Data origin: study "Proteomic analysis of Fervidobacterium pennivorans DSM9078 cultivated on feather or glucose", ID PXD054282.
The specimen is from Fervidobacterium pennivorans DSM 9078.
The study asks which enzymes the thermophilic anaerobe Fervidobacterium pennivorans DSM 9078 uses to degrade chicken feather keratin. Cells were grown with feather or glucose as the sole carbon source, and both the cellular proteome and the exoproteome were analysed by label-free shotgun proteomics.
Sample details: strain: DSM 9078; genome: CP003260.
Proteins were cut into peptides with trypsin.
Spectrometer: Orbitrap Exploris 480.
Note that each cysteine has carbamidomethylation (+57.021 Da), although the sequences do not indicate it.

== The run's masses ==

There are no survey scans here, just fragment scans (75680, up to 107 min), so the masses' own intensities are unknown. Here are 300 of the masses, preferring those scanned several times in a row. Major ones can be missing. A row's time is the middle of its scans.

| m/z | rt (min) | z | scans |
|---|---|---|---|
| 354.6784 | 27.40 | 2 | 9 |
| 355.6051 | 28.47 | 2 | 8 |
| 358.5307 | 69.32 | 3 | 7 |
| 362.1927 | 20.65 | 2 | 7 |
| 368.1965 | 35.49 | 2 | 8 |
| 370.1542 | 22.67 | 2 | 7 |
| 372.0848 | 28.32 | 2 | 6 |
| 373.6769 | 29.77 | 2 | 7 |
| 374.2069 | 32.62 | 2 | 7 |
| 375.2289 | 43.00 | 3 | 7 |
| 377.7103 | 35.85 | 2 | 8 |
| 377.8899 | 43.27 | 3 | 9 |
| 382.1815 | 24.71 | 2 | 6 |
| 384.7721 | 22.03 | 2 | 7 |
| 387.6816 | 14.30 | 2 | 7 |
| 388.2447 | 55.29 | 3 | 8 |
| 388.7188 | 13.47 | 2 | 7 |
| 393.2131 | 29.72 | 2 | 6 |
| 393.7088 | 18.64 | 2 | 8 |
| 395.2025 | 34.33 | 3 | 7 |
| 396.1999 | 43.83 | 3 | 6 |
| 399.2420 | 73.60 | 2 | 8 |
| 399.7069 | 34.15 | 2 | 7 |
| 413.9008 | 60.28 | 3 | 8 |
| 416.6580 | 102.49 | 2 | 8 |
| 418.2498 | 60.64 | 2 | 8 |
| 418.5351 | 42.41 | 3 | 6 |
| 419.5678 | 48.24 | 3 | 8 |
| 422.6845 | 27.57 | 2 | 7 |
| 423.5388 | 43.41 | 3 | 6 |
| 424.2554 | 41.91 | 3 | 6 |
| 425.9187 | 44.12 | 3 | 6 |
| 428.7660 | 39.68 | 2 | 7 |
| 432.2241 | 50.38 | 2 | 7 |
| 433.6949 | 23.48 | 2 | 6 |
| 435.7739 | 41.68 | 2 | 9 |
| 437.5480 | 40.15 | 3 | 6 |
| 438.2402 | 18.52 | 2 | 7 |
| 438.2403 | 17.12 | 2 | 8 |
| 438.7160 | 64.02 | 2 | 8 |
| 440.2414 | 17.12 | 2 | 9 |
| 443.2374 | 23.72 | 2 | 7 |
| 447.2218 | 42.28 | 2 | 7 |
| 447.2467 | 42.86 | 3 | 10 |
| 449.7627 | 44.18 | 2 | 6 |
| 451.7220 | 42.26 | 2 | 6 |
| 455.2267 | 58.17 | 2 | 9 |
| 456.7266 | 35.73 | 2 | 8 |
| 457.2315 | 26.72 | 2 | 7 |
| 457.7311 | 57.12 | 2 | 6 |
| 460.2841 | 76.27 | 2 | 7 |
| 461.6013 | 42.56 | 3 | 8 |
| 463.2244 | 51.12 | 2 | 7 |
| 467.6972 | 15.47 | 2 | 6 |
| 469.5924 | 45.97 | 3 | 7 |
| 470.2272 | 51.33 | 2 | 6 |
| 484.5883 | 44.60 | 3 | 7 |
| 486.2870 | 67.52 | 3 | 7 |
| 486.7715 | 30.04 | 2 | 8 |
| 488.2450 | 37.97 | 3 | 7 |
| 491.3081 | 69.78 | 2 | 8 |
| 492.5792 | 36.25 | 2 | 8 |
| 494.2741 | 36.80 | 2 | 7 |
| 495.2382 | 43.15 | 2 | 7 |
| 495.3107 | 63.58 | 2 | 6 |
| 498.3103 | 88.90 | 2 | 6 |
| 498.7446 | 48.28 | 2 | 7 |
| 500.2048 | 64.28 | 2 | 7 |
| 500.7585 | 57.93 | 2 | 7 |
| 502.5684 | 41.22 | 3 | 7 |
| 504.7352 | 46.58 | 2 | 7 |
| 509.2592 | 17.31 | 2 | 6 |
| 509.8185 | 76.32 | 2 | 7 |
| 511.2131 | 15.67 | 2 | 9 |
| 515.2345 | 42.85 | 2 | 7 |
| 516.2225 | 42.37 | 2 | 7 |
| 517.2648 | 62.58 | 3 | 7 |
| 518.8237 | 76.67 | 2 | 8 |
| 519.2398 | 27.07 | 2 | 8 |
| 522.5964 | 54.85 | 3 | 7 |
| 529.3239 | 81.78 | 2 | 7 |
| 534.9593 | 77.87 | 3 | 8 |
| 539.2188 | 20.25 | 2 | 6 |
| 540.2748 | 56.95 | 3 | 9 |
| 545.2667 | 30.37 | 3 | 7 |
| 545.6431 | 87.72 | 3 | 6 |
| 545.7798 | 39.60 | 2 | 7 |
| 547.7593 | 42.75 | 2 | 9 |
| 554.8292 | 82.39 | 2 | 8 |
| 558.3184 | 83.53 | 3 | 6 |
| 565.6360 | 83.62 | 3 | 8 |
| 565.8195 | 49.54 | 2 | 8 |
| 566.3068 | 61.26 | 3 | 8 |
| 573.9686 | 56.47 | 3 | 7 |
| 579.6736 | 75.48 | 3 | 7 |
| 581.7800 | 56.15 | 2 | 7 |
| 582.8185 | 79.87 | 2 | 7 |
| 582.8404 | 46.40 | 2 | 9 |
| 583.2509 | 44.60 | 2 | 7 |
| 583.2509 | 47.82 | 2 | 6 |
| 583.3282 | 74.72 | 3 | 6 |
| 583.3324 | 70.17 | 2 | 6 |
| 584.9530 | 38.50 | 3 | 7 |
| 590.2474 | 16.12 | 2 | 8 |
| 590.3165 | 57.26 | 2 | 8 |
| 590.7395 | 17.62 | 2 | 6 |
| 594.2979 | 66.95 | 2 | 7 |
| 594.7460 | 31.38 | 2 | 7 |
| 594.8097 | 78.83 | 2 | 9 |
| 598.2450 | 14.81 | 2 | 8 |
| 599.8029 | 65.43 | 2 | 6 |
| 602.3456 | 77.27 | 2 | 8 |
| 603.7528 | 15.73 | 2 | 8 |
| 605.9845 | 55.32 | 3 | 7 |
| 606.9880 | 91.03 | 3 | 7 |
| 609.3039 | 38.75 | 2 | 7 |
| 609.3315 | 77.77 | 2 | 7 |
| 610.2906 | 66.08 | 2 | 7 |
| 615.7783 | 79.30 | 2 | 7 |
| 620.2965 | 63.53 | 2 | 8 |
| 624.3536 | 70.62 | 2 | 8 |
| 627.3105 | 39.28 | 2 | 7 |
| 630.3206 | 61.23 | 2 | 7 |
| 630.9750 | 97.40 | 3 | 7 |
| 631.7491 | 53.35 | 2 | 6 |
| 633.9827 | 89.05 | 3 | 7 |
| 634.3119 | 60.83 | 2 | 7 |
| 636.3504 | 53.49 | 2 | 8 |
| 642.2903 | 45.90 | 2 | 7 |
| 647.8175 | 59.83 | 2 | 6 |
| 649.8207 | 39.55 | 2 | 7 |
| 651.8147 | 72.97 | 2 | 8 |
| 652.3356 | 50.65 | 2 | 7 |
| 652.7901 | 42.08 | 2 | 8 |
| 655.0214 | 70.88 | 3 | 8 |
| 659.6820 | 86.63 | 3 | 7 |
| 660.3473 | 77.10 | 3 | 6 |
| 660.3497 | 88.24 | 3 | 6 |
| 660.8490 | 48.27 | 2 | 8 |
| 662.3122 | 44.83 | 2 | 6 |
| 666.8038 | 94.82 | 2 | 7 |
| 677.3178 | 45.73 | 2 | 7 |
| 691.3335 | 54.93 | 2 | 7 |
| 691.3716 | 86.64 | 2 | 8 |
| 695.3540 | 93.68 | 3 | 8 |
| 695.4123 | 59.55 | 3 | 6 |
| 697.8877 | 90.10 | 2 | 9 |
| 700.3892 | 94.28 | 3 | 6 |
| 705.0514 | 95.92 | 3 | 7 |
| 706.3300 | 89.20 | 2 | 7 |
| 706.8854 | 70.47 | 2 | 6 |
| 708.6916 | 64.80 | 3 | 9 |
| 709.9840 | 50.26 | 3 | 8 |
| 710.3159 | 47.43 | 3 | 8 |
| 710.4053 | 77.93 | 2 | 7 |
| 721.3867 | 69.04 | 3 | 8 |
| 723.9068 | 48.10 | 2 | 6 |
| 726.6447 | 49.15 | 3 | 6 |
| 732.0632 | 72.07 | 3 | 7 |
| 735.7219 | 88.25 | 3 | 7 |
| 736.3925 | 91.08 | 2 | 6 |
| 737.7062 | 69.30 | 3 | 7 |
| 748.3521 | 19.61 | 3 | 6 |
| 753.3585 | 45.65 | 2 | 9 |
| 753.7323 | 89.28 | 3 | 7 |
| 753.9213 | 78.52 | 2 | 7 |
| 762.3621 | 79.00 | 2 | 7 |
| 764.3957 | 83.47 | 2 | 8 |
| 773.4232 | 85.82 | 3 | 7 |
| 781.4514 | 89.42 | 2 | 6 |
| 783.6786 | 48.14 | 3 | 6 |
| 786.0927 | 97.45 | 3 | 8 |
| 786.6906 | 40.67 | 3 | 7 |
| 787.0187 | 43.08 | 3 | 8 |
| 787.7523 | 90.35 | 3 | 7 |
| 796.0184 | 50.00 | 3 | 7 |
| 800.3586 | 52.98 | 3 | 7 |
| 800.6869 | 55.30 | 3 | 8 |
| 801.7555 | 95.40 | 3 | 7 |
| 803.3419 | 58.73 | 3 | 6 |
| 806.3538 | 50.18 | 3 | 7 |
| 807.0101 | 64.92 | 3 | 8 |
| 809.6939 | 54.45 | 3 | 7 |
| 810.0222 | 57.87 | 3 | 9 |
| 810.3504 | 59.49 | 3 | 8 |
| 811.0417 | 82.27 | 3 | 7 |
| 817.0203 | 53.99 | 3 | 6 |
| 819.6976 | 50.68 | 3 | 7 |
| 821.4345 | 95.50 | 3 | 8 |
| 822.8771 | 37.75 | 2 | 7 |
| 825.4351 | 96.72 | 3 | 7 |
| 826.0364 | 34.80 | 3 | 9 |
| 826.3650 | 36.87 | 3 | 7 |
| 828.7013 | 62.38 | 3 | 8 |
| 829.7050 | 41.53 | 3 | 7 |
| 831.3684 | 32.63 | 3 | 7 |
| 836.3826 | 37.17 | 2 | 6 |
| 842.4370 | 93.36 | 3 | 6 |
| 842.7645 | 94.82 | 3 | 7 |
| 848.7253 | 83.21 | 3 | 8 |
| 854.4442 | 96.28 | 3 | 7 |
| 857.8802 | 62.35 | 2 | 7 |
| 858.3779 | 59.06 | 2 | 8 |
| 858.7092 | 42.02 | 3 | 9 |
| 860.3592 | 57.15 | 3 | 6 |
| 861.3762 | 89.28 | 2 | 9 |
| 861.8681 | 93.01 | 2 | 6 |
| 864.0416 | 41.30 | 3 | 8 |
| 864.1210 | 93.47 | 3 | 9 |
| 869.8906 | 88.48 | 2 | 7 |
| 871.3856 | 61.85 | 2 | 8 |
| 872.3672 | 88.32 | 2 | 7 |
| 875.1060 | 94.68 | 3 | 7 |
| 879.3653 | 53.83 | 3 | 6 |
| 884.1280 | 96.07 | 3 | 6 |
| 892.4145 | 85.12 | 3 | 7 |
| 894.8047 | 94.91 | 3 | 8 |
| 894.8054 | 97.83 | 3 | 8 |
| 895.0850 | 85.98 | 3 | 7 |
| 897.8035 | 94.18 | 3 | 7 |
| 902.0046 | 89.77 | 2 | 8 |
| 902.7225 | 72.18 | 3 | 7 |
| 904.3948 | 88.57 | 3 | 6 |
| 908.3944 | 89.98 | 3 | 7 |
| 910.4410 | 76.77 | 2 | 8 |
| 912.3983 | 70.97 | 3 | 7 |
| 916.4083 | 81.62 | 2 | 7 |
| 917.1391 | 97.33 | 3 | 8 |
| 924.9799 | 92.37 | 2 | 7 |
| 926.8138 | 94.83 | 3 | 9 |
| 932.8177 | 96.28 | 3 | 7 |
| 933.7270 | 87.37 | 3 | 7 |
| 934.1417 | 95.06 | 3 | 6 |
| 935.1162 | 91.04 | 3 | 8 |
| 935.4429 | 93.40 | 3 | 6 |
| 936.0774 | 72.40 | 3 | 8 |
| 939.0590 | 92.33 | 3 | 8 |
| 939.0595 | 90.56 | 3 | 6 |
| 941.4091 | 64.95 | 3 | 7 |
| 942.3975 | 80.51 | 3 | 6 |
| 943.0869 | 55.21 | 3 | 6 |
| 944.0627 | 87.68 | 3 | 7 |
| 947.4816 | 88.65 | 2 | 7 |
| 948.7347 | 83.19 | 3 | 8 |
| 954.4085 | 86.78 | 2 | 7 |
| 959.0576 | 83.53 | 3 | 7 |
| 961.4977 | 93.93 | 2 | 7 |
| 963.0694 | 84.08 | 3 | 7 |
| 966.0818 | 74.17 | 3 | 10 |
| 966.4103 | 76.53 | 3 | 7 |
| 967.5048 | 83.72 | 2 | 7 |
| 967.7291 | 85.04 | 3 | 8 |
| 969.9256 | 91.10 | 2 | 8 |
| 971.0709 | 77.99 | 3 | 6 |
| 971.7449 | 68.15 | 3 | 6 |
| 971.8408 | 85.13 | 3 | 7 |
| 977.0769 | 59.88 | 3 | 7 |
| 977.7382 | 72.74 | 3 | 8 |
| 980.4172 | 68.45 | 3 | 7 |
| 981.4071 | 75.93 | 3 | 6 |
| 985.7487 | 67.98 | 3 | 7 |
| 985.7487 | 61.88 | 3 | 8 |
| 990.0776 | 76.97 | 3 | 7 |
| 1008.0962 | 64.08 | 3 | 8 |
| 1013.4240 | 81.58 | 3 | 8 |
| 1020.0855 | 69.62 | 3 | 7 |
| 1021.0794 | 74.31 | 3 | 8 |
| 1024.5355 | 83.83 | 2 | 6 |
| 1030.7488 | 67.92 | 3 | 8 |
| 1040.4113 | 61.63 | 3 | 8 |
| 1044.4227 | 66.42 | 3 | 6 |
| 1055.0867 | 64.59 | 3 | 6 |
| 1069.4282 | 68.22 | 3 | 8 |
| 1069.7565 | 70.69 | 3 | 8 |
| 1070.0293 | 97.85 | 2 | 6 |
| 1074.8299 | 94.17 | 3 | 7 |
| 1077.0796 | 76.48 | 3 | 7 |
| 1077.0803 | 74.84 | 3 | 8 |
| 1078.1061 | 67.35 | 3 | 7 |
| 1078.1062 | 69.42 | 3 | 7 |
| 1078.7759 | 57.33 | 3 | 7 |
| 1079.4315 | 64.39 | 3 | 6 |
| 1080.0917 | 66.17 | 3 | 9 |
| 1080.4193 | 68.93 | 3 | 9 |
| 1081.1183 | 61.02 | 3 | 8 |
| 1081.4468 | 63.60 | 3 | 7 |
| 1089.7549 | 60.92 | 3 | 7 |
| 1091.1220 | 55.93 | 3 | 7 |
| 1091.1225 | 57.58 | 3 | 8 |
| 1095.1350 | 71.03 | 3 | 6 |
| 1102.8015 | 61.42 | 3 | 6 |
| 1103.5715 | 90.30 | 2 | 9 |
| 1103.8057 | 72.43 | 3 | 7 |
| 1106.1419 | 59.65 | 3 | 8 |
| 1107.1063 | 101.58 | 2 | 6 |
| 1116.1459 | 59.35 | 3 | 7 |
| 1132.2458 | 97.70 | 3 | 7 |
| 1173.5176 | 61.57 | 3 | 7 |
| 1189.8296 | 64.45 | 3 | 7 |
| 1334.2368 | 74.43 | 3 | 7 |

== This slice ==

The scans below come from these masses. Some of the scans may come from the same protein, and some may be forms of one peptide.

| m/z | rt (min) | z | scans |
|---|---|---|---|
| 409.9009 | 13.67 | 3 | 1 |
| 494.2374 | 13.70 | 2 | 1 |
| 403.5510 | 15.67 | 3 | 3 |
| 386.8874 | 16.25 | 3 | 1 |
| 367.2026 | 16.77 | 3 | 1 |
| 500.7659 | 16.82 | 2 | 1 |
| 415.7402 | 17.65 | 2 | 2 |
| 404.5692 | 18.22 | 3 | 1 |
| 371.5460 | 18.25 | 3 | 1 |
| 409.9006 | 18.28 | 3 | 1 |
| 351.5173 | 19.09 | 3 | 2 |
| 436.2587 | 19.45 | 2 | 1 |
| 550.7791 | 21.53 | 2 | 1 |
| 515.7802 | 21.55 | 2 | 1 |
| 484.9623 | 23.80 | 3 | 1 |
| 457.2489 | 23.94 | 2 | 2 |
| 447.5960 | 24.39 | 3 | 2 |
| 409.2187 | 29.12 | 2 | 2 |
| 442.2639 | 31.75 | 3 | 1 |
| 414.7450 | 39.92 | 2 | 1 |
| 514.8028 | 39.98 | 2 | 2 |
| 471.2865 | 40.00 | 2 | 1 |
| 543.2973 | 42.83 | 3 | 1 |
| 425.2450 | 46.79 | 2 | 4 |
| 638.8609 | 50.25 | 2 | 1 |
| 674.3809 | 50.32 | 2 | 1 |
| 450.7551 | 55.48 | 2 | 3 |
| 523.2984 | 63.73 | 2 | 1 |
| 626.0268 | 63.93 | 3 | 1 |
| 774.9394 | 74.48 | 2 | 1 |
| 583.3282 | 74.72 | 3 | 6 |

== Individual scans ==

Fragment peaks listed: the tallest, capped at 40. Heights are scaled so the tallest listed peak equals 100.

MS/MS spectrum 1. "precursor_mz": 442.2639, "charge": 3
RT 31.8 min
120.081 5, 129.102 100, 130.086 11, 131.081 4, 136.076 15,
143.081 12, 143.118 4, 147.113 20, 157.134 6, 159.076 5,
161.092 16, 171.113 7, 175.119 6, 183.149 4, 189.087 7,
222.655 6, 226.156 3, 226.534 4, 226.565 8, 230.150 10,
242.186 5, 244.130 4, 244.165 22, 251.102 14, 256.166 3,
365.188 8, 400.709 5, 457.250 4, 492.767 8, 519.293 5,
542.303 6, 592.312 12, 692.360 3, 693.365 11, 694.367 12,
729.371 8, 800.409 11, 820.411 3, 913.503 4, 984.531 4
Assignments: 147.113 y1 +K | 592.312 y6 | 729.371 y7 +H | 365.188 y7++ | 800.409 y8 +A | 400.709 y8++ | 457.250 y9++ +I | 984.531 y10 +A | 492.767 y10++ | 542.303 y11++ +V | 242.186 b2 +LK | 129.102 y1-H2O | 130.086 y1-NH3 | 256.166 int(AIA)
Candidates:
* LKVAIAHGMASVK	very strong, 99%

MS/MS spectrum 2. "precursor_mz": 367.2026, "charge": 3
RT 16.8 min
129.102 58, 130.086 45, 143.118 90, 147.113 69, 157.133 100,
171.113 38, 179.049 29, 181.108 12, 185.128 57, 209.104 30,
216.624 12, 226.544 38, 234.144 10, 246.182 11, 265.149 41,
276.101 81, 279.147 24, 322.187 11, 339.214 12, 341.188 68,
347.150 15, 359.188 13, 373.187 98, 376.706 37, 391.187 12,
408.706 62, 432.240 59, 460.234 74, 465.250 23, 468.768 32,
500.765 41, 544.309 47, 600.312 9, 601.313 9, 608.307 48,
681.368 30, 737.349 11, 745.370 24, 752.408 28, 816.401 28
Assignments: 147.113 y1 +K | 246.182 y2 +V | 608.307 y6 | 745.370 y7 +H | 373.187 y7++ | 816.401 y8 +A | 408.706 y8++ | 465.250 y9++ +I | 500.765 y10++ +A | 171.113 b2 +VA | 129.102 y1-H2O | 130.086 y1-NH3 | 544.309 y6-CH4SO | 681.368 y7-CH4SO | 341.188 y7-CH4SO++ | 752.408 y8-CH4SO | 376.706 y8-CH4SO++ | 468.768 y10-CH4SO++ | 143.118 a2 | 276.101 int(GM(ox)A) | 322.187 int(IAH)
Candidates:
* VAIAHGM(ox)ASVK	very strong, 99%

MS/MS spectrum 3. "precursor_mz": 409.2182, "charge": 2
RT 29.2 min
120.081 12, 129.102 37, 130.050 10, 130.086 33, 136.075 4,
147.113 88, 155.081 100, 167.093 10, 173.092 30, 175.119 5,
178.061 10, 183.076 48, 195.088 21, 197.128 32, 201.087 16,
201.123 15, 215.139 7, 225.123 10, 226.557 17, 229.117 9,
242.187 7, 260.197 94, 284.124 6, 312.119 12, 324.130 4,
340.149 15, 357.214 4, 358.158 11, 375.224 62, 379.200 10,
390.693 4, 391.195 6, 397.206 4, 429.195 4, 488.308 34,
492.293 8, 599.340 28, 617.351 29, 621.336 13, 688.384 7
Assignments: 147.113 y1 +K | 260.197 y2 +I | 375.224 y3 +D | 488.308 y4 +I | 617.351 y5 +E | 688.384 y6 +A | 201.087 b2 +EA | 129.102 y1-H2O | 130.086 y1-NH3 | 242.187 y2-H2O | 357.214 y3-H2O | 599.340 y5-H2O | 183.076 b2-H2O | 312.119 b3-H2O | 173.092 a2 | 201.123 int(ID-CO) | 229.117 int(ID) | 340.149 int(EID-H2O) | 358.158 int(EID) | 429.195 int(AEID)
Candidates:
* EAEIDIK	very strong, 99%

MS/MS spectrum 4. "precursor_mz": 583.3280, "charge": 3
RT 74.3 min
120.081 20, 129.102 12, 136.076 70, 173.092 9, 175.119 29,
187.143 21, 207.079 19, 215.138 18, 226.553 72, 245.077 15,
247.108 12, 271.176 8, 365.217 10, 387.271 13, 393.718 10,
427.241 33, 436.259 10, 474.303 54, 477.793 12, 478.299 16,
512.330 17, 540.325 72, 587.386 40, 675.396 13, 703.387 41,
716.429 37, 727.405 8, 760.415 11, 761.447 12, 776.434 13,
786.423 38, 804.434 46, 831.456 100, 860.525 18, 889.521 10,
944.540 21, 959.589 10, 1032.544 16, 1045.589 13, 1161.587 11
Assignments: 175.119 y1 +R | 387.271 y3 +VL | 474.303 y4 +S | 587.386 y5 +L | 716.429 y6 +E | 831.456 y7 +D | 944.540 y8 +I | 1045.589 y9 +T | 427.241 b4 | 540.325 b5 +I | 703.387 b6 +Y | 804.434 b7 +T | 1032.544 b9 +ID | 1161.587 b10 +E | 271.176 y2-NH3 | 786.423 b7-H2O | 393.718 b7-H2O++ | 512.330 a5 | 675.396 a6 | 187.143 int(TI-CO) | 215.138 int(TI) | 245.077 int(DE) | 136.076 imm(Y)
Candidates:
* RAQAIYTIDELSVLR	very strong, 99%

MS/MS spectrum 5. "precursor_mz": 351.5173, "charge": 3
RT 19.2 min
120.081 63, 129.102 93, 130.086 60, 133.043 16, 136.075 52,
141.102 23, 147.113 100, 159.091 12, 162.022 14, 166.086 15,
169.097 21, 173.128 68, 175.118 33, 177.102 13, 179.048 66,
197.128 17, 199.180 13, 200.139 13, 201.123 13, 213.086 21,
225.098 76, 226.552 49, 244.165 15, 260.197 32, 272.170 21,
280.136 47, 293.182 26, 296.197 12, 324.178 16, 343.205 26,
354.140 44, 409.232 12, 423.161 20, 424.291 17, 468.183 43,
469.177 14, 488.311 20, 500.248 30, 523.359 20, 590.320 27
Assignments: 147.113 y1 +K | 260.197 y2 +I | 488.311 y4 +DI | 293.182 y5++ +P | 225.098 b2 +SH | 354.140 b3 +E | 468.183 b4 +N | 129.102 y1-H2O | 130.086 y1-NH3
Candidates:
* SHENPDIIK	very strong, 99%

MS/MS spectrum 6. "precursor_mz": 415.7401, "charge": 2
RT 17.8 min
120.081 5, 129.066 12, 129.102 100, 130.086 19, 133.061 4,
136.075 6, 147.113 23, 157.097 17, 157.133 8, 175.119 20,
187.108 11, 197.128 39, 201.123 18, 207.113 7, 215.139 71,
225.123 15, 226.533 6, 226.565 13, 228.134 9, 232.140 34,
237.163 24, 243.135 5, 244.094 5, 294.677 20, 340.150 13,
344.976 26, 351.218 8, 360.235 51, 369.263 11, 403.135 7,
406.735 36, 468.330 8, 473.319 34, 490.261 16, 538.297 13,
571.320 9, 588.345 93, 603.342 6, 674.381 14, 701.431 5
Assignments: 175.119 y1 +R | 232.140 y2 +G | 360.235 y3 +K | 473.319 y4 +I | 237.163 y4++ | 588.345 y5 +D | 294.677 y5++ | 701.431 y6 +I | 351.218 y6++ | 243.135 b2 +EI | 571.320 y5-NH3 | 225.123 b2-H2O | 340.150 b3-H2O | 215.139 a2 | 406.735 prec-H2O++
Candidates:
* EIDIKGR	very strong, 99%

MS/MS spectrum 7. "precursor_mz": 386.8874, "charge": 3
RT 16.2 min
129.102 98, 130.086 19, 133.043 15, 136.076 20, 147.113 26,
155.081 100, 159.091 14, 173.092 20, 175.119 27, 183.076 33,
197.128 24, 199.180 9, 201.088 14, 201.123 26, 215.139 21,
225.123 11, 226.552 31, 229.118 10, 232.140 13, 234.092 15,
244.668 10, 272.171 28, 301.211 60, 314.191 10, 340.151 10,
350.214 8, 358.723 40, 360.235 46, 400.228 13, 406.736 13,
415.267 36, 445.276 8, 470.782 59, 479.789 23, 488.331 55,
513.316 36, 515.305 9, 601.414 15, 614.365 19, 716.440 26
Compared with scan 3, the neutral mass is about 341.22 Da heavier. Shared peaks include scan 3's b2 and y1. Shifted by that mass: scan 3's y2 to 601.414 (y5 here), y3 to 716.440 (y6 here).
Assignments: 147.113 y1 +K | 360.235 y3 +GR | 488.331 y4 +K | 244.668 y4++ | 601.414 y5 +I | 301.211 y5++ | 716.440 y6 +D | 358.723 y6++ | 415.267 y7++ +I | 479.789 y8++ +E | 515.305 y9++ +A | 201.088 b2 +EA | 129.102 y1-H2O | 130.086 y1-NH3 | 350.214 y6-NH3++ | 470.782 y8-H2O++ | 183.076 b2-H2O | 173.092 a2 | 201.123 int(ID-CO) | 229.118 int(ID)
Candidates:
* EAEIDIKGRK	very strong, 99%

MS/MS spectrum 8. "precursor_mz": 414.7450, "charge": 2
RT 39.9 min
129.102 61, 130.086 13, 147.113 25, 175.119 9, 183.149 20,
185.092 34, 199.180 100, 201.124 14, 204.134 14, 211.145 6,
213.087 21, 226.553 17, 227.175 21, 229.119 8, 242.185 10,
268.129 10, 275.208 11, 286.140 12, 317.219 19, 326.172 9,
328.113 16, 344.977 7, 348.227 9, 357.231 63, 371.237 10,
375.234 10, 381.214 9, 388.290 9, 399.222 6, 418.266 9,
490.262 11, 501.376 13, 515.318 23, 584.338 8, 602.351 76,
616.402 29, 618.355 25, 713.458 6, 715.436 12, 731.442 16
Assignments: 147.113 y1 +K | 275.208 y2 +K | 388.290 y3 +L | 501.376 y4 +I | 616.402 y5 +D | 713.458 y6 +P | 357.231 y6++ | 213.087 b2 +DP | 328.113 b3 +D | 129.102 y1-H2O | 130.086 y1-NH3 | 348.227 y6-H2O++ | 185.092 a2 | 326.172 int(PDI)
Candidates:
* DPDILKK	weak, 50%
* DPDIIKK	weak, 50%
The I/L forms fit the peaks equally well.

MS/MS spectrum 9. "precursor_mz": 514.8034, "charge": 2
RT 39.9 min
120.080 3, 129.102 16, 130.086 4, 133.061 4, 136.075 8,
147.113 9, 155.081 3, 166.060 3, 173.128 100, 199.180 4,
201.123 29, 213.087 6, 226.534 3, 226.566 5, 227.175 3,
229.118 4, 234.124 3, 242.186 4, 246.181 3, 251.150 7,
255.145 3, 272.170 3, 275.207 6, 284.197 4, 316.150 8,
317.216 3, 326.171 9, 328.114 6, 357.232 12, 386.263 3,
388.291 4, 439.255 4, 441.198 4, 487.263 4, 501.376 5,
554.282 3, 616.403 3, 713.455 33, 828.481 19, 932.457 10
Assignments: 147.113 y1 +K | 275.207 y2 +K | 388.291 y3 +L | 501.376 y4 +I | 616.403 y5 +D | 713.455 y6 +P | 357.232 y6++ | 828.481 y7 +D | 201.123 b2 +SL | 316.150 b3 +D | 129.102 y1-H2O | 130.086 y1-NH3 | 173.128 a2 | 199.180 int(IL-CO) | 213.087 int(DP) | 227.175 int(IL) | 229.118 int(LD) | 242.186 int(LK) | 326.171 int(LDP) | 328.114 int(DPD) | 439.255 int(PDIL) | 441.198 int(LDPD)
Candidates:
* SLDPDILKK	weak, 50%
* SLDPDIIKK	weak, 50%
The I/L forms fit the peaks equally well.

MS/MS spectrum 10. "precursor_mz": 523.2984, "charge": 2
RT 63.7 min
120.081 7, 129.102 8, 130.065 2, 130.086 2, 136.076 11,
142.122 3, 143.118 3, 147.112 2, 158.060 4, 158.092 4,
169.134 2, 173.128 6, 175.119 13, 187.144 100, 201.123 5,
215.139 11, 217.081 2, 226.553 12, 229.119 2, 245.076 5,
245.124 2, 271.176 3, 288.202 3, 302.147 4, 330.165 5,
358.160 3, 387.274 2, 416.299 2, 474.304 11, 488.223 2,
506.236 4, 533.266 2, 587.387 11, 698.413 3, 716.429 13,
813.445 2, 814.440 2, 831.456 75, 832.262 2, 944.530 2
Compared with scan 4, the neutral mass is about 702.38 Da lighter. The peaks in common include scan 4's y1, y3, y4, y5, y6 and y7. Shifted by that mass: scan 4's b9 to 330.165 (b3 here).
Assignments: 175.119 y1 +R | 288.202 y2 +L | 387.274 y3 +V | 474.304 y4 +S | 587.387 y5 +L | 716.429 y6 +E | 831.456 y7 +D | 215.139 b2 +TI | 330.165 b3 +D | 158.092 y1-NH3 | 271.176 y2-NH3 | 698.413 y6-H2O | 813.445 y7-H2O | 187.144 a2 | 173.128 int(LS-CO) | 201.123 int(LS) | 217.081 int(DE-CO) | 229.119 int(ID) | 245.076 int(DE) | 358.160 int(IDE)
Candidates:
* TIDELSVLR	very strong, 99%

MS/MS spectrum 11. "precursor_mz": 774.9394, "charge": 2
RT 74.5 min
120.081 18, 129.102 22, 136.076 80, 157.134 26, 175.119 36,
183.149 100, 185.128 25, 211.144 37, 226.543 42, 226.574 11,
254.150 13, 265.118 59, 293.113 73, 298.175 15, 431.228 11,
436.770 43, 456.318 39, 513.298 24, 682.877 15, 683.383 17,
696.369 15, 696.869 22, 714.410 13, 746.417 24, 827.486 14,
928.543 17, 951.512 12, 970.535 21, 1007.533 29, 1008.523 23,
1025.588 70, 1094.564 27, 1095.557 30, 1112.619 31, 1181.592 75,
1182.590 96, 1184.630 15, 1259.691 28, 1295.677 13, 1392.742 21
Assignments: 175.119 y1 +R | 436.770 y7++ | 682.877 y11++ | 185.128 b2 +AI | 970.535 y8-NH3 | 431.228 b4-H2O | 157.134 a2 | 136.076 imm(Y) | 683.383 y11++ isotope
Candidates:
* AIYTIDELSVLRR	moderate, 70%
* something else	very weak, 30%

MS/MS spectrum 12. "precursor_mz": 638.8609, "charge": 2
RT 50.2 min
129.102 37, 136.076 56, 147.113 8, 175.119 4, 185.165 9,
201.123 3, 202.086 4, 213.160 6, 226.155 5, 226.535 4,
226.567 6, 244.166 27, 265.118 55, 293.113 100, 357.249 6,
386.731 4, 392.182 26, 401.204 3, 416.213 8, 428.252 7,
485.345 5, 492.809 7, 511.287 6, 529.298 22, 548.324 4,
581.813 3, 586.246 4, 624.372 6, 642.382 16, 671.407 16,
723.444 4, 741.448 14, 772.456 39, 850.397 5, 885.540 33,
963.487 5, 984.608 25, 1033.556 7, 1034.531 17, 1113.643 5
Assignments: 147.113 y1 +K | 244.166 y2 +P | 357.249 y3 +L | 485.345 y4 +K | 671.407 y6 +GE | 772.456 y7 +T | 386.731 y7++ | 885.540 y8 +L | 984.608 y9 +V | 492.809 y9++ | 1113.643 y10 +E | 293.113 b2 +YE | 392.182 b3 +V | 1033.556 b9 | 129.102 y1-H2O | 226.155 y2-H2O | 548.324 y10-H2O++ | 265.118 a2 | 185.165 int(VL-CO) | 213.160 int(VL) | 401.204 int(LTGE) | 416.213 int(TGEK) | 428.252 int(GEKL) | 136.076 imm(Y)
Candidates:
* YEVLTGEKLPK	very strong, 99%

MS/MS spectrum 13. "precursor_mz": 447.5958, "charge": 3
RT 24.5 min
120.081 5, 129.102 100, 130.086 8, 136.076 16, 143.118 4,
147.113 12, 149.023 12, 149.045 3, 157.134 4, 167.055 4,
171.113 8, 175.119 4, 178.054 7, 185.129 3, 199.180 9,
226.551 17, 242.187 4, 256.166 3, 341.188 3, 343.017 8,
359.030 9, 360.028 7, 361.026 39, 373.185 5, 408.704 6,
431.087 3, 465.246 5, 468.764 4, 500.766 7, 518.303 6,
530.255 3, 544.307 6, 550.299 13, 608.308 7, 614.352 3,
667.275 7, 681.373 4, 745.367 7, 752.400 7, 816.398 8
Compared with scan 1, the neutral mass is about 16.00 Da heavier. Shared peaks include scan 1's b2 and y1. Moved by the same mass, divided by the ion's charge: scan 1's y6 to 608.308, y7 to 745.367, y7++ to 373.185, y8 to 816.398, y8++ to 408.704.
Assignments: 147.113 y1 +K | 608.308 y6 | 745.367 y7 +H | 373.185 y7++ | 816.398 y8 +A | 408.704 y8++ | 465.246 y9++ +I | 500.766 y10++ +A | 550.299 y11++ +V | 614.352 y12++ +K | 242.187 b2 +LK | 129.102 y1-H2O | 130.086 y1-NH3 | 544.307 y6-CH4SO | 341.188 y7-CH4SO++ | 752.400 y8-CH4SO | 468.764 y10-CH4SO++ | 518.303 y11-CH4SO++ | 256.166 int(AIA)
Candidates:
* LKVAIAHGM(ox)ASVK	very strong, 99%

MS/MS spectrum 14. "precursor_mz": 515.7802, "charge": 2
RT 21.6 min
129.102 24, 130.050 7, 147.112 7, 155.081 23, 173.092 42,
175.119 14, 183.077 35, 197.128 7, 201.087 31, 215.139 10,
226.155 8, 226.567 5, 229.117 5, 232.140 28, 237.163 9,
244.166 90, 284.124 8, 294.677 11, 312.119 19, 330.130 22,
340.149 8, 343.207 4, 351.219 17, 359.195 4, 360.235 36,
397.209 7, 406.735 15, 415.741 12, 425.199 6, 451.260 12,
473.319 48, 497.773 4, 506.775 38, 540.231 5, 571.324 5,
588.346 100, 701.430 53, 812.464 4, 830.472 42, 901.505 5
Compared with scan 7, this peptide measures about 128.09 Da lighter. The peaks in common include scan 7's b2. Shifted by that mass, divided by the ion's charge: that scan's y3 to 232.140 (y2 here), y4 to 360.235 (y3 here), y5 to 473.319 (y4 here), y5++ to 237.163 (y4++ here), y6 to 588.346 (y5 here).
Assignments: 175.119 y1 +R | 232.140 y2 +G | 360.235 y3 +K | 473.319 y4 +I | 237.163 y4++ | 588.346 y5 +D | 294.677 y5++ | 701.430 y6 +I | 351.219 y6++ | 830.472 y7 +E | 415.741 y7++ | 901.505 y8 +A | 451.260 y8++ | 201.087 b2 +EA | 330.130 b3 +E | 343.207 y3-NH3 | 571.324 y5-NH3 | 812.464 y7-H2O | 406.735 y7-H2O++ | 183.077 b2-H2O | 312.119 b3-H2O | 425.199 b4-H2O | 540.231 b5-H2O | 173.092 a2 | 506.775 prec-H2O++ | 229.117 int(ID)
Candidates:
* EAEIDIKGR	very strong, 99%

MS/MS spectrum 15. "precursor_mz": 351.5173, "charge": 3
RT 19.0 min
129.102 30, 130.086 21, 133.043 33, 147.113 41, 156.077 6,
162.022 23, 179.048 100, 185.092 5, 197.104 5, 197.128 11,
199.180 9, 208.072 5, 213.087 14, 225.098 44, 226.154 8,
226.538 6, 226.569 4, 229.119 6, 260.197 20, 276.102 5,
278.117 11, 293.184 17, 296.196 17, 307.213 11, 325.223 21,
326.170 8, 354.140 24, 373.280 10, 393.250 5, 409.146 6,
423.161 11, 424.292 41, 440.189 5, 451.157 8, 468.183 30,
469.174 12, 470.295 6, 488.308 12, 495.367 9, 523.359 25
The same precursor as scan 5 and at about the same time. The peaks in common include scan 5's b2, b3, b4, y1, y2, y4 and y5++.
Assignments: 147.113 y1 +K | 260.197 y2 +I | 373.280 y3 +I | 488.308 y4 +D | 293.184 y5++ +P | 225.098 b2 +SH | 354.140 b3 +E | 468.183 b4 +N | 129.102 y1-H2O | 130.086 y1-NH3 | 470.295 y4-H2O | 451.157 b4-NH3 | 197.104 a2 | 440.189 a4 | 326.170 int(PDI)
Candidates:
* SHENPDIIK	very strong, 99%

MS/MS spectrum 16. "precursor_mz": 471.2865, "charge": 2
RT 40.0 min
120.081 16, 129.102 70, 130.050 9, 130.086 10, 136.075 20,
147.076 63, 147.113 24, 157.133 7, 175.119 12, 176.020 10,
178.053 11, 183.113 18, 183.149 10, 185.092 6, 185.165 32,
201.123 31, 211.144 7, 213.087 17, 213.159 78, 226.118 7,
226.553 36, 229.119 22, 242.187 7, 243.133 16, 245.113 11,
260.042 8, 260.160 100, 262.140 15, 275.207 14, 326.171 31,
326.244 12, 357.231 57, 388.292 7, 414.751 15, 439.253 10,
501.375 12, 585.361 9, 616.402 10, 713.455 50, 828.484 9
Assignments: 147.113 y1 +K | 275.207 y2 +K | 388.292 y3 +L | 501.375 y4 +I | 616.402 y5 +D | 713.455 y6 +P | 357.231 y6++ | 828.484 y7 +D | 229.119 b2 +LD | 326.171 b3 +P | 129.102 y1-H2O | 130.086 y1-NH3 | 201.123 a2 | 439.253 int(PDIL)
Candidates:
* LDPDILKK	weak, 50%
* LDPDIIKK	weak, 50%
The I/L forms fit the peaks equally well.

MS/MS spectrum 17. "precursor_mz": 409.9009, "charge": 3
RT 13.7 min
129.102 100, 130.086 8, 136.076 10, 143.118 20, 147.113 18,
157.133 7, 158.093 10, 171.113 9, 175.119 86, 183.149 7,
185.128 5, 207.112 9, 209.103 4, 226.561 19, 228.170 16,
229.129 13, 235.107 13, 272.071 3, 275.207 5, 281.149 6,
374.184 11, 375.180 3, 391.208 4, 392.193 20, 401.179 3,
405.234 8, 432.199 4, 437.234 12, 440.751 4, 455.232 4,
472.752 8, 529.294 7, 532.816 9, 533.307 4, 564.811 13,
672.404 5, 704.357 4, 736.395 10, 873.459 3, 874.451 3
Relative to scan 2, this peptide measures about 128.09 Da heavier. Shared peaks include scan 2's b2 and y1. Shifted by that mass, divided by the ion's charge: that scan's y6 to 736.395 (y7 here), y7 to 873.459 (y8 here), y7++ to 437.234 (y8++ here), y8++ to 472.752 (y9++ here), y9++ to 529.294 (y10++ here).
Assignments: 147.113 y1 +K | 275.207 y2 +K | 736.395 y7 | 873.459 y8 +H | 437.234 y8++ | 472.752 y9++ +A | 529.294 y10++ +I | 564.811 y11++ +A | 171.113 b2 +VA | 129.102 y1-H2O | 130.086 y1-NH3 | 672.404 y7-CH4SO | 405.234 y8-CH4SO++ | 440.751 y9-CH4SO++ | 532.816 y11-CH4SO++ | 143.118 a2
Candidates:
* VAIAHGM(ox)ASVKK	very strong, 99%

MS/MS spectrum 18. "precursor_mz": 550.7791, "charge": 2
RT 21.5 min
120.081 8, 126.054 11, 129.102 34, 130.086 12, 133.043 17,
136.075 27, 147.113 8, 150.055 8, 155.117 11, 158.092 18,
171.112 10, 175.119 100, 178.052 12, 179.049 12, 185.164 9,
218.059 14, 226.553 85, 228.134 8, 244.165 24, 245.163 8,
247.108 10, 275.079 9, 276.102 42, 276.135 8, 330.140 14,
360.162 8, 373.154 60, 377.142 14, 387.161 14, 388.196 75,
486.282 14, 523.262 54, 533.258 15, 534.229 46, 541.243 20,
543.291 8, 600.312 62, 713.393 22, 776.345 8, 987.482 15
Assignments: 147.113 y1 +K | 244.165 y2 +P | 543.291 y6 | 600.312 y7 +G | 713.393 y8 +I | 171.112 b2 +LG | 228.134 b3 +G | 129.102 y1-H2O | 130.086 y1-NH3 | 133.043 imm(C(cam))
Candidates:
* LGGCIGGGGQPK	very strong, 99%

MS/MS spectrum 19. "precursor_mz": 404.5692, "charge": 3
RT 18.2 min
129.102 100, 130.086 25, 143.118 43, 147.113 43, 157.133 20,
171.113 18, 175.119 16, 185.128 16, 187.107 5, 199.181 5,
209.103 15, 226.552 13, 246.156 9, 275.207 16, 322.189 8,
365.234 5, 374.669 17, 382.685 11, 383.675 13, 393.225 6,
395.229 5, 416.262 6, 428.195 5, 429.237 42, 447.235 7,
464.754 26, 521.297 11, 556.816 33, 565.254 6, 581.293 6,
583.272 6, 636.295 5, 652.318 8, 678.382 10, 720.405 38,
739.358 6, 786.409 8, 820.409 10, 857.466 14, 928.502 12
Compared with scan 17, this peptide measures about 16.00 Da lighter. The peaks in common include scan 17's b2, y1 and y2. Shifted by that mass, divided by the ion's charge: that scan's y7 to 720.405, y8 to 857.466, y8++ to 429.237, y9++ to 464.754, y10++ to 521.297.
Assignments: 147.113 y1 +K | 275.207 y2 +K | 720.405 y7 | 857.466 y8 +H | 429.237 y8++ | 928.502 y9 +A | 464.754 y9++ | 521.297 y10++ +I | 556.816 y11++ +A | 171.113 b2 +VA | 129.102 y1-H2O | 130.086 y1-NH3 | 820.409 b9-H2O | 143.118 a2 | 157.133 int(AI-CO) | 185.128 int(AI) | 187.107 int(SV) | 209.103 int(AH) | 322.189 int(IAH) | 393.225 int(AIAH)
Candidates:
* VAIAHGMASVKK	very strong, 99%

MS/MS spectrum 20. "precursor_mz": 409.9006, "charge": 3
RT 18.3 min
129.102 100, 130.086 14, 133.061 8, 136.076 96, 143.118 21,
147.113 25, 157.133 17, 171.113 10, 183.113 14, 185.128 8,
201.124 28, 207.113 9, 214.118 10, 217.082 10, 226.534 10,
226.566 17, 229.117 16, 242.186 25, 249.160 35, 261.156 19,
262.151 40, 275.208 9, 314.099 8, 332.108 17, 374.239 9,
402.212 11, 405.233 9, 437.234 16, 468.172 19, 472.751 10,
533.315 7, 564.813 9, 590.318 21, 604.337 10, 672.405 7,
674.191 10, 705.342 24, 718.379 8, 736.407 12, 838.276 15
The same precursor as scan 17, but 5 min later. The peaks in common include scan 17's b2, y1, y2, y7, y8++, y9++ and y11++.
Assignments: 147.113 y1 +K | 275.208 y2 +K | 736.407 y7 | 437.234 y8++ +H | 472.751 y9++ +A | 564.813 y11++ +AI | 171.113 b2 +VA | 129.102 y1-H2O | 130.086 y1-NH3 | 672.405 y7-CH4SO | 405.233 y8-CH4SO++ | 143.118 a2
Candidates:
* VAIAHGM(ox)ASVKK	very strong, 99%

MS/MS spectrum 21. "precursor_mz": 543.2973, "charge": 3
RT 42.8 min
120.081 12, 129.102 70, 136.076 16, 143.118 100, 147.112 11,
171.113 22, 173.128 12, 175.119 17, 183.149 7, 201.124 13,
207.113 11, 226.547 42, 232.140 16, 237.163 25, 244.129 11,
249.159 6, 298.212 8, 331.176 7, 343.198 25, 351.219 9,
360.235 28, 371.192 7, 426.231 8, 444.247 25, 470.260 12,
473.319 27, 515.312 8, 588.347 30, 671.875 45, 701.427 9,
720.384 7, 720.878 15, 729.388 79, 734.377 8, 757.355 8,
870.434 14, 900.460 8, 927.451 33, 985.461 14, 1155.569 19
Compared with scan 14, this peptide measures about 597.32 Da heavier. Shared peaks include scan 14's y1, y2, y3, y4, y4++, y5, y6 and y6++. Shifted by that mass: that scan's b3 to 927.451 (b9 here).
Assignments: 175.119 y1 +R | 232.140 y2 +G | 360.235 y3 +K | 473.319 y4 +I | 237.163 y4++ | 588.347 y5 +D | 701.427 y6 +I | 351.219 y6++ | 671.875 y12++ | 729.388 y13++ +D | 171.113 b2 +GL | 927.451 b9 | 1155.569 b11 +ID | 720.384 y13-H2O++ | 720.878 y13-NH3++ | 143.118 a2
Candidates:
* GLDGVREAEIDIKGR	very strong, 99%

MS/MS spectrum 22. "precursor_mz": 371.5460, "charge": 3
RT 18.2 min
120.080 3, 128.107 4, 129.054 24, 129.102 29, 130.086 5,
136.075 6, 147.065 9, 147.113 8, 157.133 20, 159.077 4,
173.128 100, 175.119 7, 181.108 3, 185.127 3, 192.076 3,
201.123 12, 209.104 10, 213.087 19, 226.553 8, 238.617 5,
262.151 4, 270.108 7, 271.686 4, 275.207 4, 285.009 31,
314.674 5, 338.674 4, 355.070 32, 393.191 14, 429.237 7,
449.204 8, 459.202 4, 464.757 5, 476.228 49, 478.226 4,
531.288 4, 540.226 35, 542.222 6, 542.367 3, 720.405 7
Against scan 19, the neutral mass is about 99.07 Da lighter. Shared peaks include scan 19's y1, y2, y7, y8++ and y9++.
Assignments: 147.113 y1 +K | 275.207 y2 +K | 720.405 y7 | 429.237 y8++ +H | 464.757 y9++ +A | 185.127 b2 +AI | 129.102 y1-H2O | 130.086 y1-NH3 | 157.133 a2
Candidates:
* AIAHGMASVKK	strong, 85%
* something else	very weak, 15%

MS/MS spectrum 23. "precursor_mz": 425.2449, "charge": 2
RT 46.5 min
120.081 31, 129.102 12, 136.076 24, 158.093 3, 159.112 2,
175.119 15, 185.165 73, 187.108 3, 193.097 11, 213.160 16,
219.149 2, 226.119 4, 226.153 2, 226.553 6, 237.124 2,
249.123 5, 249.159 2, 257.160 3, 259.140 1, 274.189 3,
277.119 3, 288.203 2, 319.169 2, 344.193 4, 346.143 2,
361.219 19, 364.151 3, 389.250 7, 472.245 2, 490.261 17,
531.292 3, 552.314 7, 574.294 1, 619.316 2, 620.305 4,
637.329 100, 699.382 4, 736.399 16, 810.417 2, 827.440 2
Assignments: 175.119 y1 +R | 274.189 y2 +V | 361.219 y3 +S | 490.261 y4 +E | 637.329 y5 +F | 319.169 y5++ | 736.399 y6 +V | 213.160 b2 +LV | 158.093 y1-NH3 | 257.160 y2-NH3 | 344.193 y3-NH3 | 237.124 y4-NH3++ | 619.316 y5-H2O | 620.305 y5-NH3 | 185.165 a2 | 159.112 int(SV-CO) | 187.108 int(SV) | 249.123 int(FE-CO) | 277.119 int(FE) | 364.151 int(FES) | 120.081 imm(F)
Candidates:
* LVFESVR	strong, 95%

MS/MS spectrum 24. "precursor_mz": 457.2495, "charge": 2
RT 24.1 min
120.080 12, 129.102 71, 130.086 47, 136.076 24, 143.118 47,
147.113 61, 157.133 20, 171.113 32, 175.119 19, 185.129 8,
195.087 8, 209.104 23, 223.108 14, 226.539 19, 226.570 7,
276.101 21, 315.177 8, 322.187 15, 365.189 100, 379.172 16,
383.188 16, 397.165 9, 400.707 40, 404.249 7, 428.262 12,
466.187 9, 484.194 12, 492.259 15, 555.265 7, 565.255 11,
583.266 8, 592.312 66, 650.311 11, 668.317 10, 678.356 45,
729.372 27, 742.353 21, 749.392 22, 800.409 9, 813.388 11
Relative to scan 1, this peptide measures about 411.29 Da lighter. Shared peaks include that scan's y1, y6, y7, y7++, y8 and y8++.
Assignments: 147.113 y1 +K | 404.249 y4 +ASV | 592.312 y6 +GM | 729.372 y7 +H | 365.189 y7++ | 800.409 y8 +A | 400.707 y8++ | 185.129 b2 +IA | 322.187 b3 +H | 668.317 b7 | 129.102 y1-H2O | 130.086 y1-NH3 | 650.311 b7-H2O | 157.133 a2 | 195.087 int(HG) | 209.104 int(AH) | 397.165 int(AHGM)
Candidates:
* IAHGMASVK	very strong, 99%

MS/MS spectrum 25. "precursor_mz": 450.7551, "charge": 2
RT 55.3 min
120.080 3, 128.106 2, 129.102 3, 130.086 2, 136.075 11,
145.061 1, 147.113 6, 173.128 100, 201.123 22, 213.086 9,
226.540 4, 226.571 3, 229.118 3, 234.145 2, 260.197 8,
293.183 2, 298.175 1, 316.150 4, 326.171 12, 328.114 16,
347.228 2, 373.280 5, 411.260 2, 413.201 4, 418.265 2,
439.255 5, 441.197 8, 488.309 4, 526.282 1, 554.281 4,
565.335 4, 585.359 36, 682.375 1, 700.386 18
Assignments: 147.113 y1 +K | 260.197 y2 +L | 373.280 y3 +I | 488.309 y4 +D | 585.359 y5 +P | 293.183 y5++ | 700.386 y6 +D | 201.123 b2 +SL | 316.150 b3 +D | 413.201 b4 +P | 129.102 y1-H2O | 130.086 y1-NH3 | 682.375 y6-H2O | 173.128 a2 | 213.086 int(DP) | 229.118 int(LD) | 326.171 int(LDP) | 328.114 int(DPD) | 439.255 int(PDIL) | 441.197 int(LDPD)
Candidates:
* SLDPDILK	weak, 50%
* SLDPDIIK	weak, 50%
The I/L forms fit the peaks equally well.

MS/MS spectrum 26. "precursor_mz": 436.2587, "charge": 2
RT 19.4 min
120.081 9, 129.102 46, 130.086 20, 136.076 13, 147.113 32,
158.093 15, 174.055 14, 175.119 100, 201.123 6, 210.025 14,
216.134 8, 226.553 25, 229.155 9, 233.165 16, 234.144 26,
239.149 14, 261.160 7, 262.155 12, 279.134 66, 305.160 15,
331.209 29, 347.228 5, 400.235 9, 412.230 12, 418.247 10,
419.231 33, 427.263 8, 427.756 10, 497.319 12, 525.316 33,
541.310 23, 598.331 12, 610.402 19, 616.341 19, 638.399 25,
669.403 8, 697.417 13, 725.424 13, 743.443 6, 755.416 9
Assignments: 175.119 y1 +R | 331.209 y3 +GV | 616.341 y6 +GLD | 541.310 b5 | 598.331 b6 +G | 158.093 y1-NH3 | 755.416 y7-NH3 | 239.149 b2-NH3 | 262.155 b5-H2O++
Candidates:
* VRGLDGVR	strong, 95%

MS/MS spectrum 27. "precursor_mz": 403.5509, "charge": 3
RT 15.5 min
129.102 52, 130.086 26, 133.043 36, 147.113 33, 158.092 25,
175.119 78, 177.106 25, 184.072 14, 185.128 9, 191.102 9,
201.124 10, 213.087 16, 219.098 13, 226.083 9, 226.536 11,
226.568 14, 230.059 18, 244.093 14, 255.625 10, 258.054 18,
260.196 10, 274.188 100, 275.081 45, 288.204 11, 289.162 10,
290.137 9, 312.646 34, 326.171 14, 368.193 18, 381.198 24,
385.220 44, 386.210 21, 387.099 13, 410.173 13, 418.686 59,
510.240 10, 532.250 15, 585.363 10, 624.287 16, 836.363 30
Relative to scan 5, the neutral mass is about 156.10 Da heavier. Recurring here: scan 5's y1 and y2. Shifted by that mass: that scan's b2 to 381.198 (b3 here), b3 to 510.240 (b4 here), b4 to 624.287 (b5 here).
Assignments: 147.113 y1 +K | 260.196 y2 +I | 585.363 y5 +PDI | 381.198 b3 +RSH | 191.102 b3++ | 510.240 b4 +E | 255.625 b4++ | 624.287 b5 +N | 312.646 b5++ | 836.363 b7 +PD | 418.686 b7++ | 129.102 y1-H2O | 130.086 y1-NH3 | 410.173 b7-NH3++ | 326.171 int(PDI)
Candidates:
* RSHENPDIIK	very strong, 99%

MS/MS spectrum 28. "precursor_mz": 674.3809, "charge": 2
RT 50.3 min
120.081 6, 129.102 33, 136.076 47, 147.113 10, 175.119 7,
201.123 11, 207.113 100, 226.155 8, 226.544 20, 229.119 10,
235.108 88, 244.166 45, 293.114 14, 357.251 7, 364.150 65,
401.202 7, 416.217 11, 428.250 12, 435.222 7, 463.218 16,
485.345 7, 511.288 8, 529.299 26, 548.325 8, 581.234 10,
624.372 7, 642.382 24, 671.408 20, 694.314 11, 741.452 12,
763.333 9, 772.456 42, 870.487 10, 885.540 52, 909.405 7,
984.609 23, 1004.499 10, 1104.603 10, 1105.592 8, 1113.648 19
Relative to scan 12, this peptide measures about 71.04 Da heavier. Shared peaks include that scan's y2, y3, y4, y6, y7, y8, y9 and y10. Shifted by that mass: scan 12's b2 to 364.150 (b3 here), b3 to 463.218 (b4 here), b9 to 1104.603 (b10 here).
Assignments: 147.113 y1 +K | 244.166 y2 +P | 357.251 y3 +L | 485.345 y4 +K | 671.408 y6 +GE | 772.456 y7 +T | 885.540 y8 +L | 984.609 y9 +V | 1113.648 y10 +E | 235.108 b2 +AY | 364.150 b3 +E | 463.218 b4 +V | 1104.603 b10 | 129.102 y1-H2O | 226.155 y2-H2O | 548.325 y10-H2O++ | 207.113 a2 | 435.222 a4 | 201.123 int(EV-CO) | 229.119 int(EV) | 293.114 int(YE) | 401.202 int(LTGE) | 416.217 int(TGEK) | 428.250 int(GEKL) | 136.076 imm(Y)
Candidates:
* AYEVLTGEKLPK	very strong, 99%

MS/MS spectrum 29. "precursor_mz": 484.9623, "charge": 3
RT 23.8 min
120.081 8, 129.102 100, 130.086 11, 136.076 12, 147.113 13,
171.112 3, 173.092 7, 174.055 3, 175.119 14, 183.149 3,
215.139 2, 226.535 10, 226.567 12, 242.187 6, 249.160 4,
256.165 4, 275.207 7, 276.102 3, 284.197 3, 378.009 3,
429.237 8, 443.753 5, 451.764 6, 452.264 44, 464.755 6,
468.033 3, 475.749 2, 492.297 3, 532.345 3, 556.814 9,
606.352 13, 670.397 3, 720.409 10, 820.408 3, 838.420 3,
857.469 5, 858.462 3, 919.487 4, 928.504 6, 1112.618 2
Relative to scan 1, this peptide measures about 128.10 Da heavier. Recurring here: scan 1's b2 and y1. Shifted by that mass, divided by the ion's charge: scan 1's y6 to 720.409 (y7 here), y7 to 857.469 (y8 here), y7++ to 429.237 (y8++ here), y8 to 928.504 (y9 here), y8++ to 464.755 (y9++ here).
Assignments: 147.113 y1 +K | 275.207 y2 +K | 532.345 y5 +ASV | 720.409 y7 +GM | 857.469 y8 +H | 429.237 y8++ | 928.504 y9 +A | 464.755 y9++ | 1112.618 y11 +AI | 556.814 y11++ | 606.352 y12++ +V | 670.397 y13++ +K | 242.187 b2 +LK | 129.102 y1-H2O | 130.086 y1-NH3 | 452.264 b9-H2O++ | 256.165 int(AIA) | 284.197 int(VAI)
Candidates:
* LKVAIAHGMASVKK	very strong, 99%

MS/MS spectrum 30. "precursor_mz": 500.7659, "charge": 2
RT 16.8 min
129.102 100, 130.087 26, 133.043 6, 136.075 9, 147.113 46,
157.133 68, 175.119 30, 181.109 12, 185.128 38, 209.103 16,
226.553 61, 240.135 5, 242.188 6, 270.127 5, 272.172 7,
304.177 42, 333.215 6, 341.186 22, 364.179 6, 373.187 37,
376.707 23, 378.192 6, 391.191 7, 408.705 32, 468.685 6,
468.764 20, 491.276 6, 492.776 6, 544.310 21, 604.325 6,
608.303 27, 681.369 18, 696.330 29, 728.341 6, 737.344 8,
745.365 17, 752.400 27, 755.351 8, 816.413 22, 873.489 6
Compared with scan 2, this peptide measures about 99.07 Da lighter. Recurring here: scan 2's y1, y6, y7, y7++ and y8++.
Assignments: 147.113 y1 +K | 333.215 y3 +SV | 608.303 y6 +GM(ox)A | 745.365 y7 +H | 373.187 y7++ | 408.705 y8++ +A | 185.128 b2 +AI | 755.351 b8 | 129.102 y1-H2O | 130.087 y1-NH3 | 544.310 y6-CH4SO | 681.369 y7-CH4SO | 728.341 y7-NH3 | 341.186 y7-CH4SO++ | 364.179 y7-H2O++ | 752.400 y8-CH4SO | 376.707 y8-CH4SO++ | 737.344 b8-H2O | 157.133 a2 | 468.764 prec-CH4SO++ | 181.109 int(AH-CO) | 209.103 int(AH)
Candidates:
* AIAHGM(ox)ASVK	very strong, 99%

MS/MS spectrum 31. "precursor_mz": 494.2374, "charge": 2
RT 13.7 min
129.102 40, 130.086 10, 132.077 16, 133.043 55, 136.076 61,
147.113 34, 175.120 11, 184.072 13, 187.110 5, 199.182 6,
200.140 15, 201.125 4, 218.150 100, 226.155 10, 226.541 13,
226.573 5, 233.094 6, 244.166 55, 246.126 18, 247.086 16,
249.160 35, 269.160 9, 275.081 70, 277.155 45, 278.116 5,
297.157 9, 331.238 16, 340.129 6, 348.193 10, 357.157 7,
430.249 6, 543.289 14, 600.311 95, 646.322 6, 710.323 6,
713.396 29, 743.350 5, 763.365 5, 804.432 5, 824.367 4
Against scan 18, the neutral mass is about 113.08 Da lighter. Recurring here: scan 18's y1, y2, y6, y7 and y8.
Assignments: 147.113 y1 +K | 244.166 y2 +P | 543.289 y6 | 600.311 y7 +G | 713.396 y8 +I | 275.081 b3 +GGC | 129.102 y1-H2O | 130.086 y1-NH3 | 226.155 y2-H2O | 247.086 a3 | 133.043 imm(C(cam))
Candidates:
* GGCIGGGGQPK	very strong, 99%

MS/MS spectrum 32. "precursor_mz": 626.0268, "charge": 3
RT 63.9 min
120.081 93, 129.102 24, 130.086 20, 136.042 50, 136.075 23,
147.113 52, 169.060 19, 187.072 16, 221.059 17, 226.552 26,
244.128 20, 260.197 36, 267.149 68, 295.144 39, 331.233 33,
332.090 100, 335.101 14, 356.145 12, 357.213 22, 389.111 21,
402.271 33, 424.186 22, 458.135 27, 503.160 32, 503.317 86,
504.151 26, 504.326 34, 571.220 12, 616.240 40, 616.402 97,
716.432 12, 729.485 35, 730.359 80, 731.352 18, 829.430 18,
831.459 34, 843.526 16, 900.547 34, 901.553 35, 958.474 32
Assignments: 716.432 y6 | 831.459 y7 +D | 136.075 imm(Y)
Candidates:
* KRAQAIYTIDELSVLR	weak, 60%
* something else	weak, 40%
Likely interfering peptide: FFEVPEEVEK [z=2] - 147.113 y1 | 295.144 b2 | 424.186 b3 | 730.359 y6 | 829.430 y7 | 958.474 y8

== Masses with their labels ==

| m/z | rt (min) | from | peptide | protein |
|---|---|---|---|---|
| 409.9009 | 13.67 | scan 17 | VAIAHGM(ox)ASVKK | Hydrogenase, Fe-only (H9UA90) |
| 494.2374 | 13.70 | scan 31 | GGCIGGGGQPK | Hydrogenase, Fe-only (H9UA90) |
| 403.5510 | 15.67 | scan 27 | RSHENPDIIK | Hydrogenase, Fe-only (H9UA90) |
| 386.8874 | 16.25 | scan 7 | EAEIDIKGRK | Hydrogenase, Fe-only (H9UA90) |
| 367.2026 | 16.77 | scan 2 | VAIAHGM(ox)ASVK | Hydrogenase, Fe-only (H9UA90) |
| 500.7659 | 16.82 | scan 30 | AIAHGM(ox)ASVK | Hydrogenase, Fe-only (H9UA90) |
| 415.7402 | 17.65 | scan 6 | EIDIKGR | Hydrogenase, Fe-only (H9UA90) |
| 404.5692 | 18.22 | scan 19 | VAIAHGMASVKK | Hydrogenase, Fe-only (H9UA90) |
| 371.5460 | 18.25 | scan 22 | AIAHGMASVKK | Hydrogenase, Fe-only (H9UA90) |
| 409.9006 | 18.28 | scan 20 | VAIAHGM(ox)ASVKK | Hydrogenase, Fe-only (H9UA90) |
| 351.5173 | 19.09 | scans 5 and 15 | SHENPDIIK | Hydrogenase, Fe-only (H9UA90) |
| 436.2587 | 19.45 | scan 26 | VRGLDGVR | Hydrogenase, Fe-only (H9UA90) |
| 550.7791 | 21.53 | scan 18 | LGGCIGGGGQPK | Hydrogenase, Fe-only (H9UA90) |
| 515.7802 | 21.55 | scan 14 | EAEIDIKGR | Hydrogenase, Fe-only (H9UA90) |
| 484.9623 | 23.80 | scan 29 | LKVAIAHGMASVKK | Hydrogenase, Fe-only (H9UA90) |
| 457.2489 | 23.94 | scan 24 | IAHGMASVK | Hydrogenase, Fe-only (H9UA90) |
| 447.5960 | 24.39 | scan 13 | LKVAIAHGM(ox)ASVK | Hydrogenase, Fe-only (H9UA90) |
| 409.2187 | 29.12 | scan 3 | EAEIDIK | Hydrogenase, Fe-only (H9UA90) |
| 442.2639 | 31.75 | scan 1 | LKVAIAHGMASVK | Hydrogenase, Fe-only (H9UA90) |
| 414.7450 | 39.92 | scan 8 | DPDILKK (I or L uncertain) | Hydrogenase, Fe-only (H9UA90) |
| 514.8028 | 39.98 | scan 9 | SLDPDILKK (I or L uncertain) | Hydrogenase, Fe-only (H9UA90) |
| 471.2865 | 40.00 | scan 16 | LDPDILKK (I or L uncertain) | Hydrogenase, Fe-only (H9UA90) |
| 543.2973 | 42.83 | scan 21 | GLDGVREAEIDIKGR | Hydrogenase, Fe-only (H9UA90) |
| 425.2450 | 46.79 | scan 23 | LVFESVR | Hydrogenase, Fe-only (H9UA90) |
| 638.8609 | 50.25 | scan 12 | YEVLTGEKLPK | Hydrogenase, Fe-only (H9UA90) |
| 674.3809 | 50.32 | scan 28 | AYEVLTGEKLPK | Hydrogenase, Fe-only (H9UA90) |
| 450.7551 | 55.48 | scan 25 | SLDPDILK (I or L uncertain) | Hydrogenase, Fe-only (H9UA90) |
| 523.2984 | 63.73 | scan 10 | TIDELSVLR | Hydrogenase, Fe-only (H9UA90) |
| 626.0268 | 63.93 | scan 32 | KRAQAIYTIDELSVLR (uncertain) | Hydrogenase, Fe-only (H9UA90), if the peptide is right |
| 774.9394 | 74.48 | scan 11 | AIYTIDELSVLRR (uncertain) | Hydrogenase, Fe-only (H9UA90), if the peptide is right |
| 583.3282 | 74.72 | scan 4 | RAQAIYTIDELSVLR | Hydrogenase, Fe-only (H9UA90) |

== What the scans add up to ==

- Scans 1, 2, 3, 4, 5, 6, 7, 8, 9, 10, 12, 13, 14, 15, 16, 17, 18, 19, 20, 21, 22, 23, 24, 25, 26, 27, 28, 29, 30 and 31: 26 peptides of Hydrogenase, Fe-only (Ferpe_0292, H9UA90). These scans cover residues 432-480 and 501-546 of its 588 residues. Scans 11 and 32 may belong here too.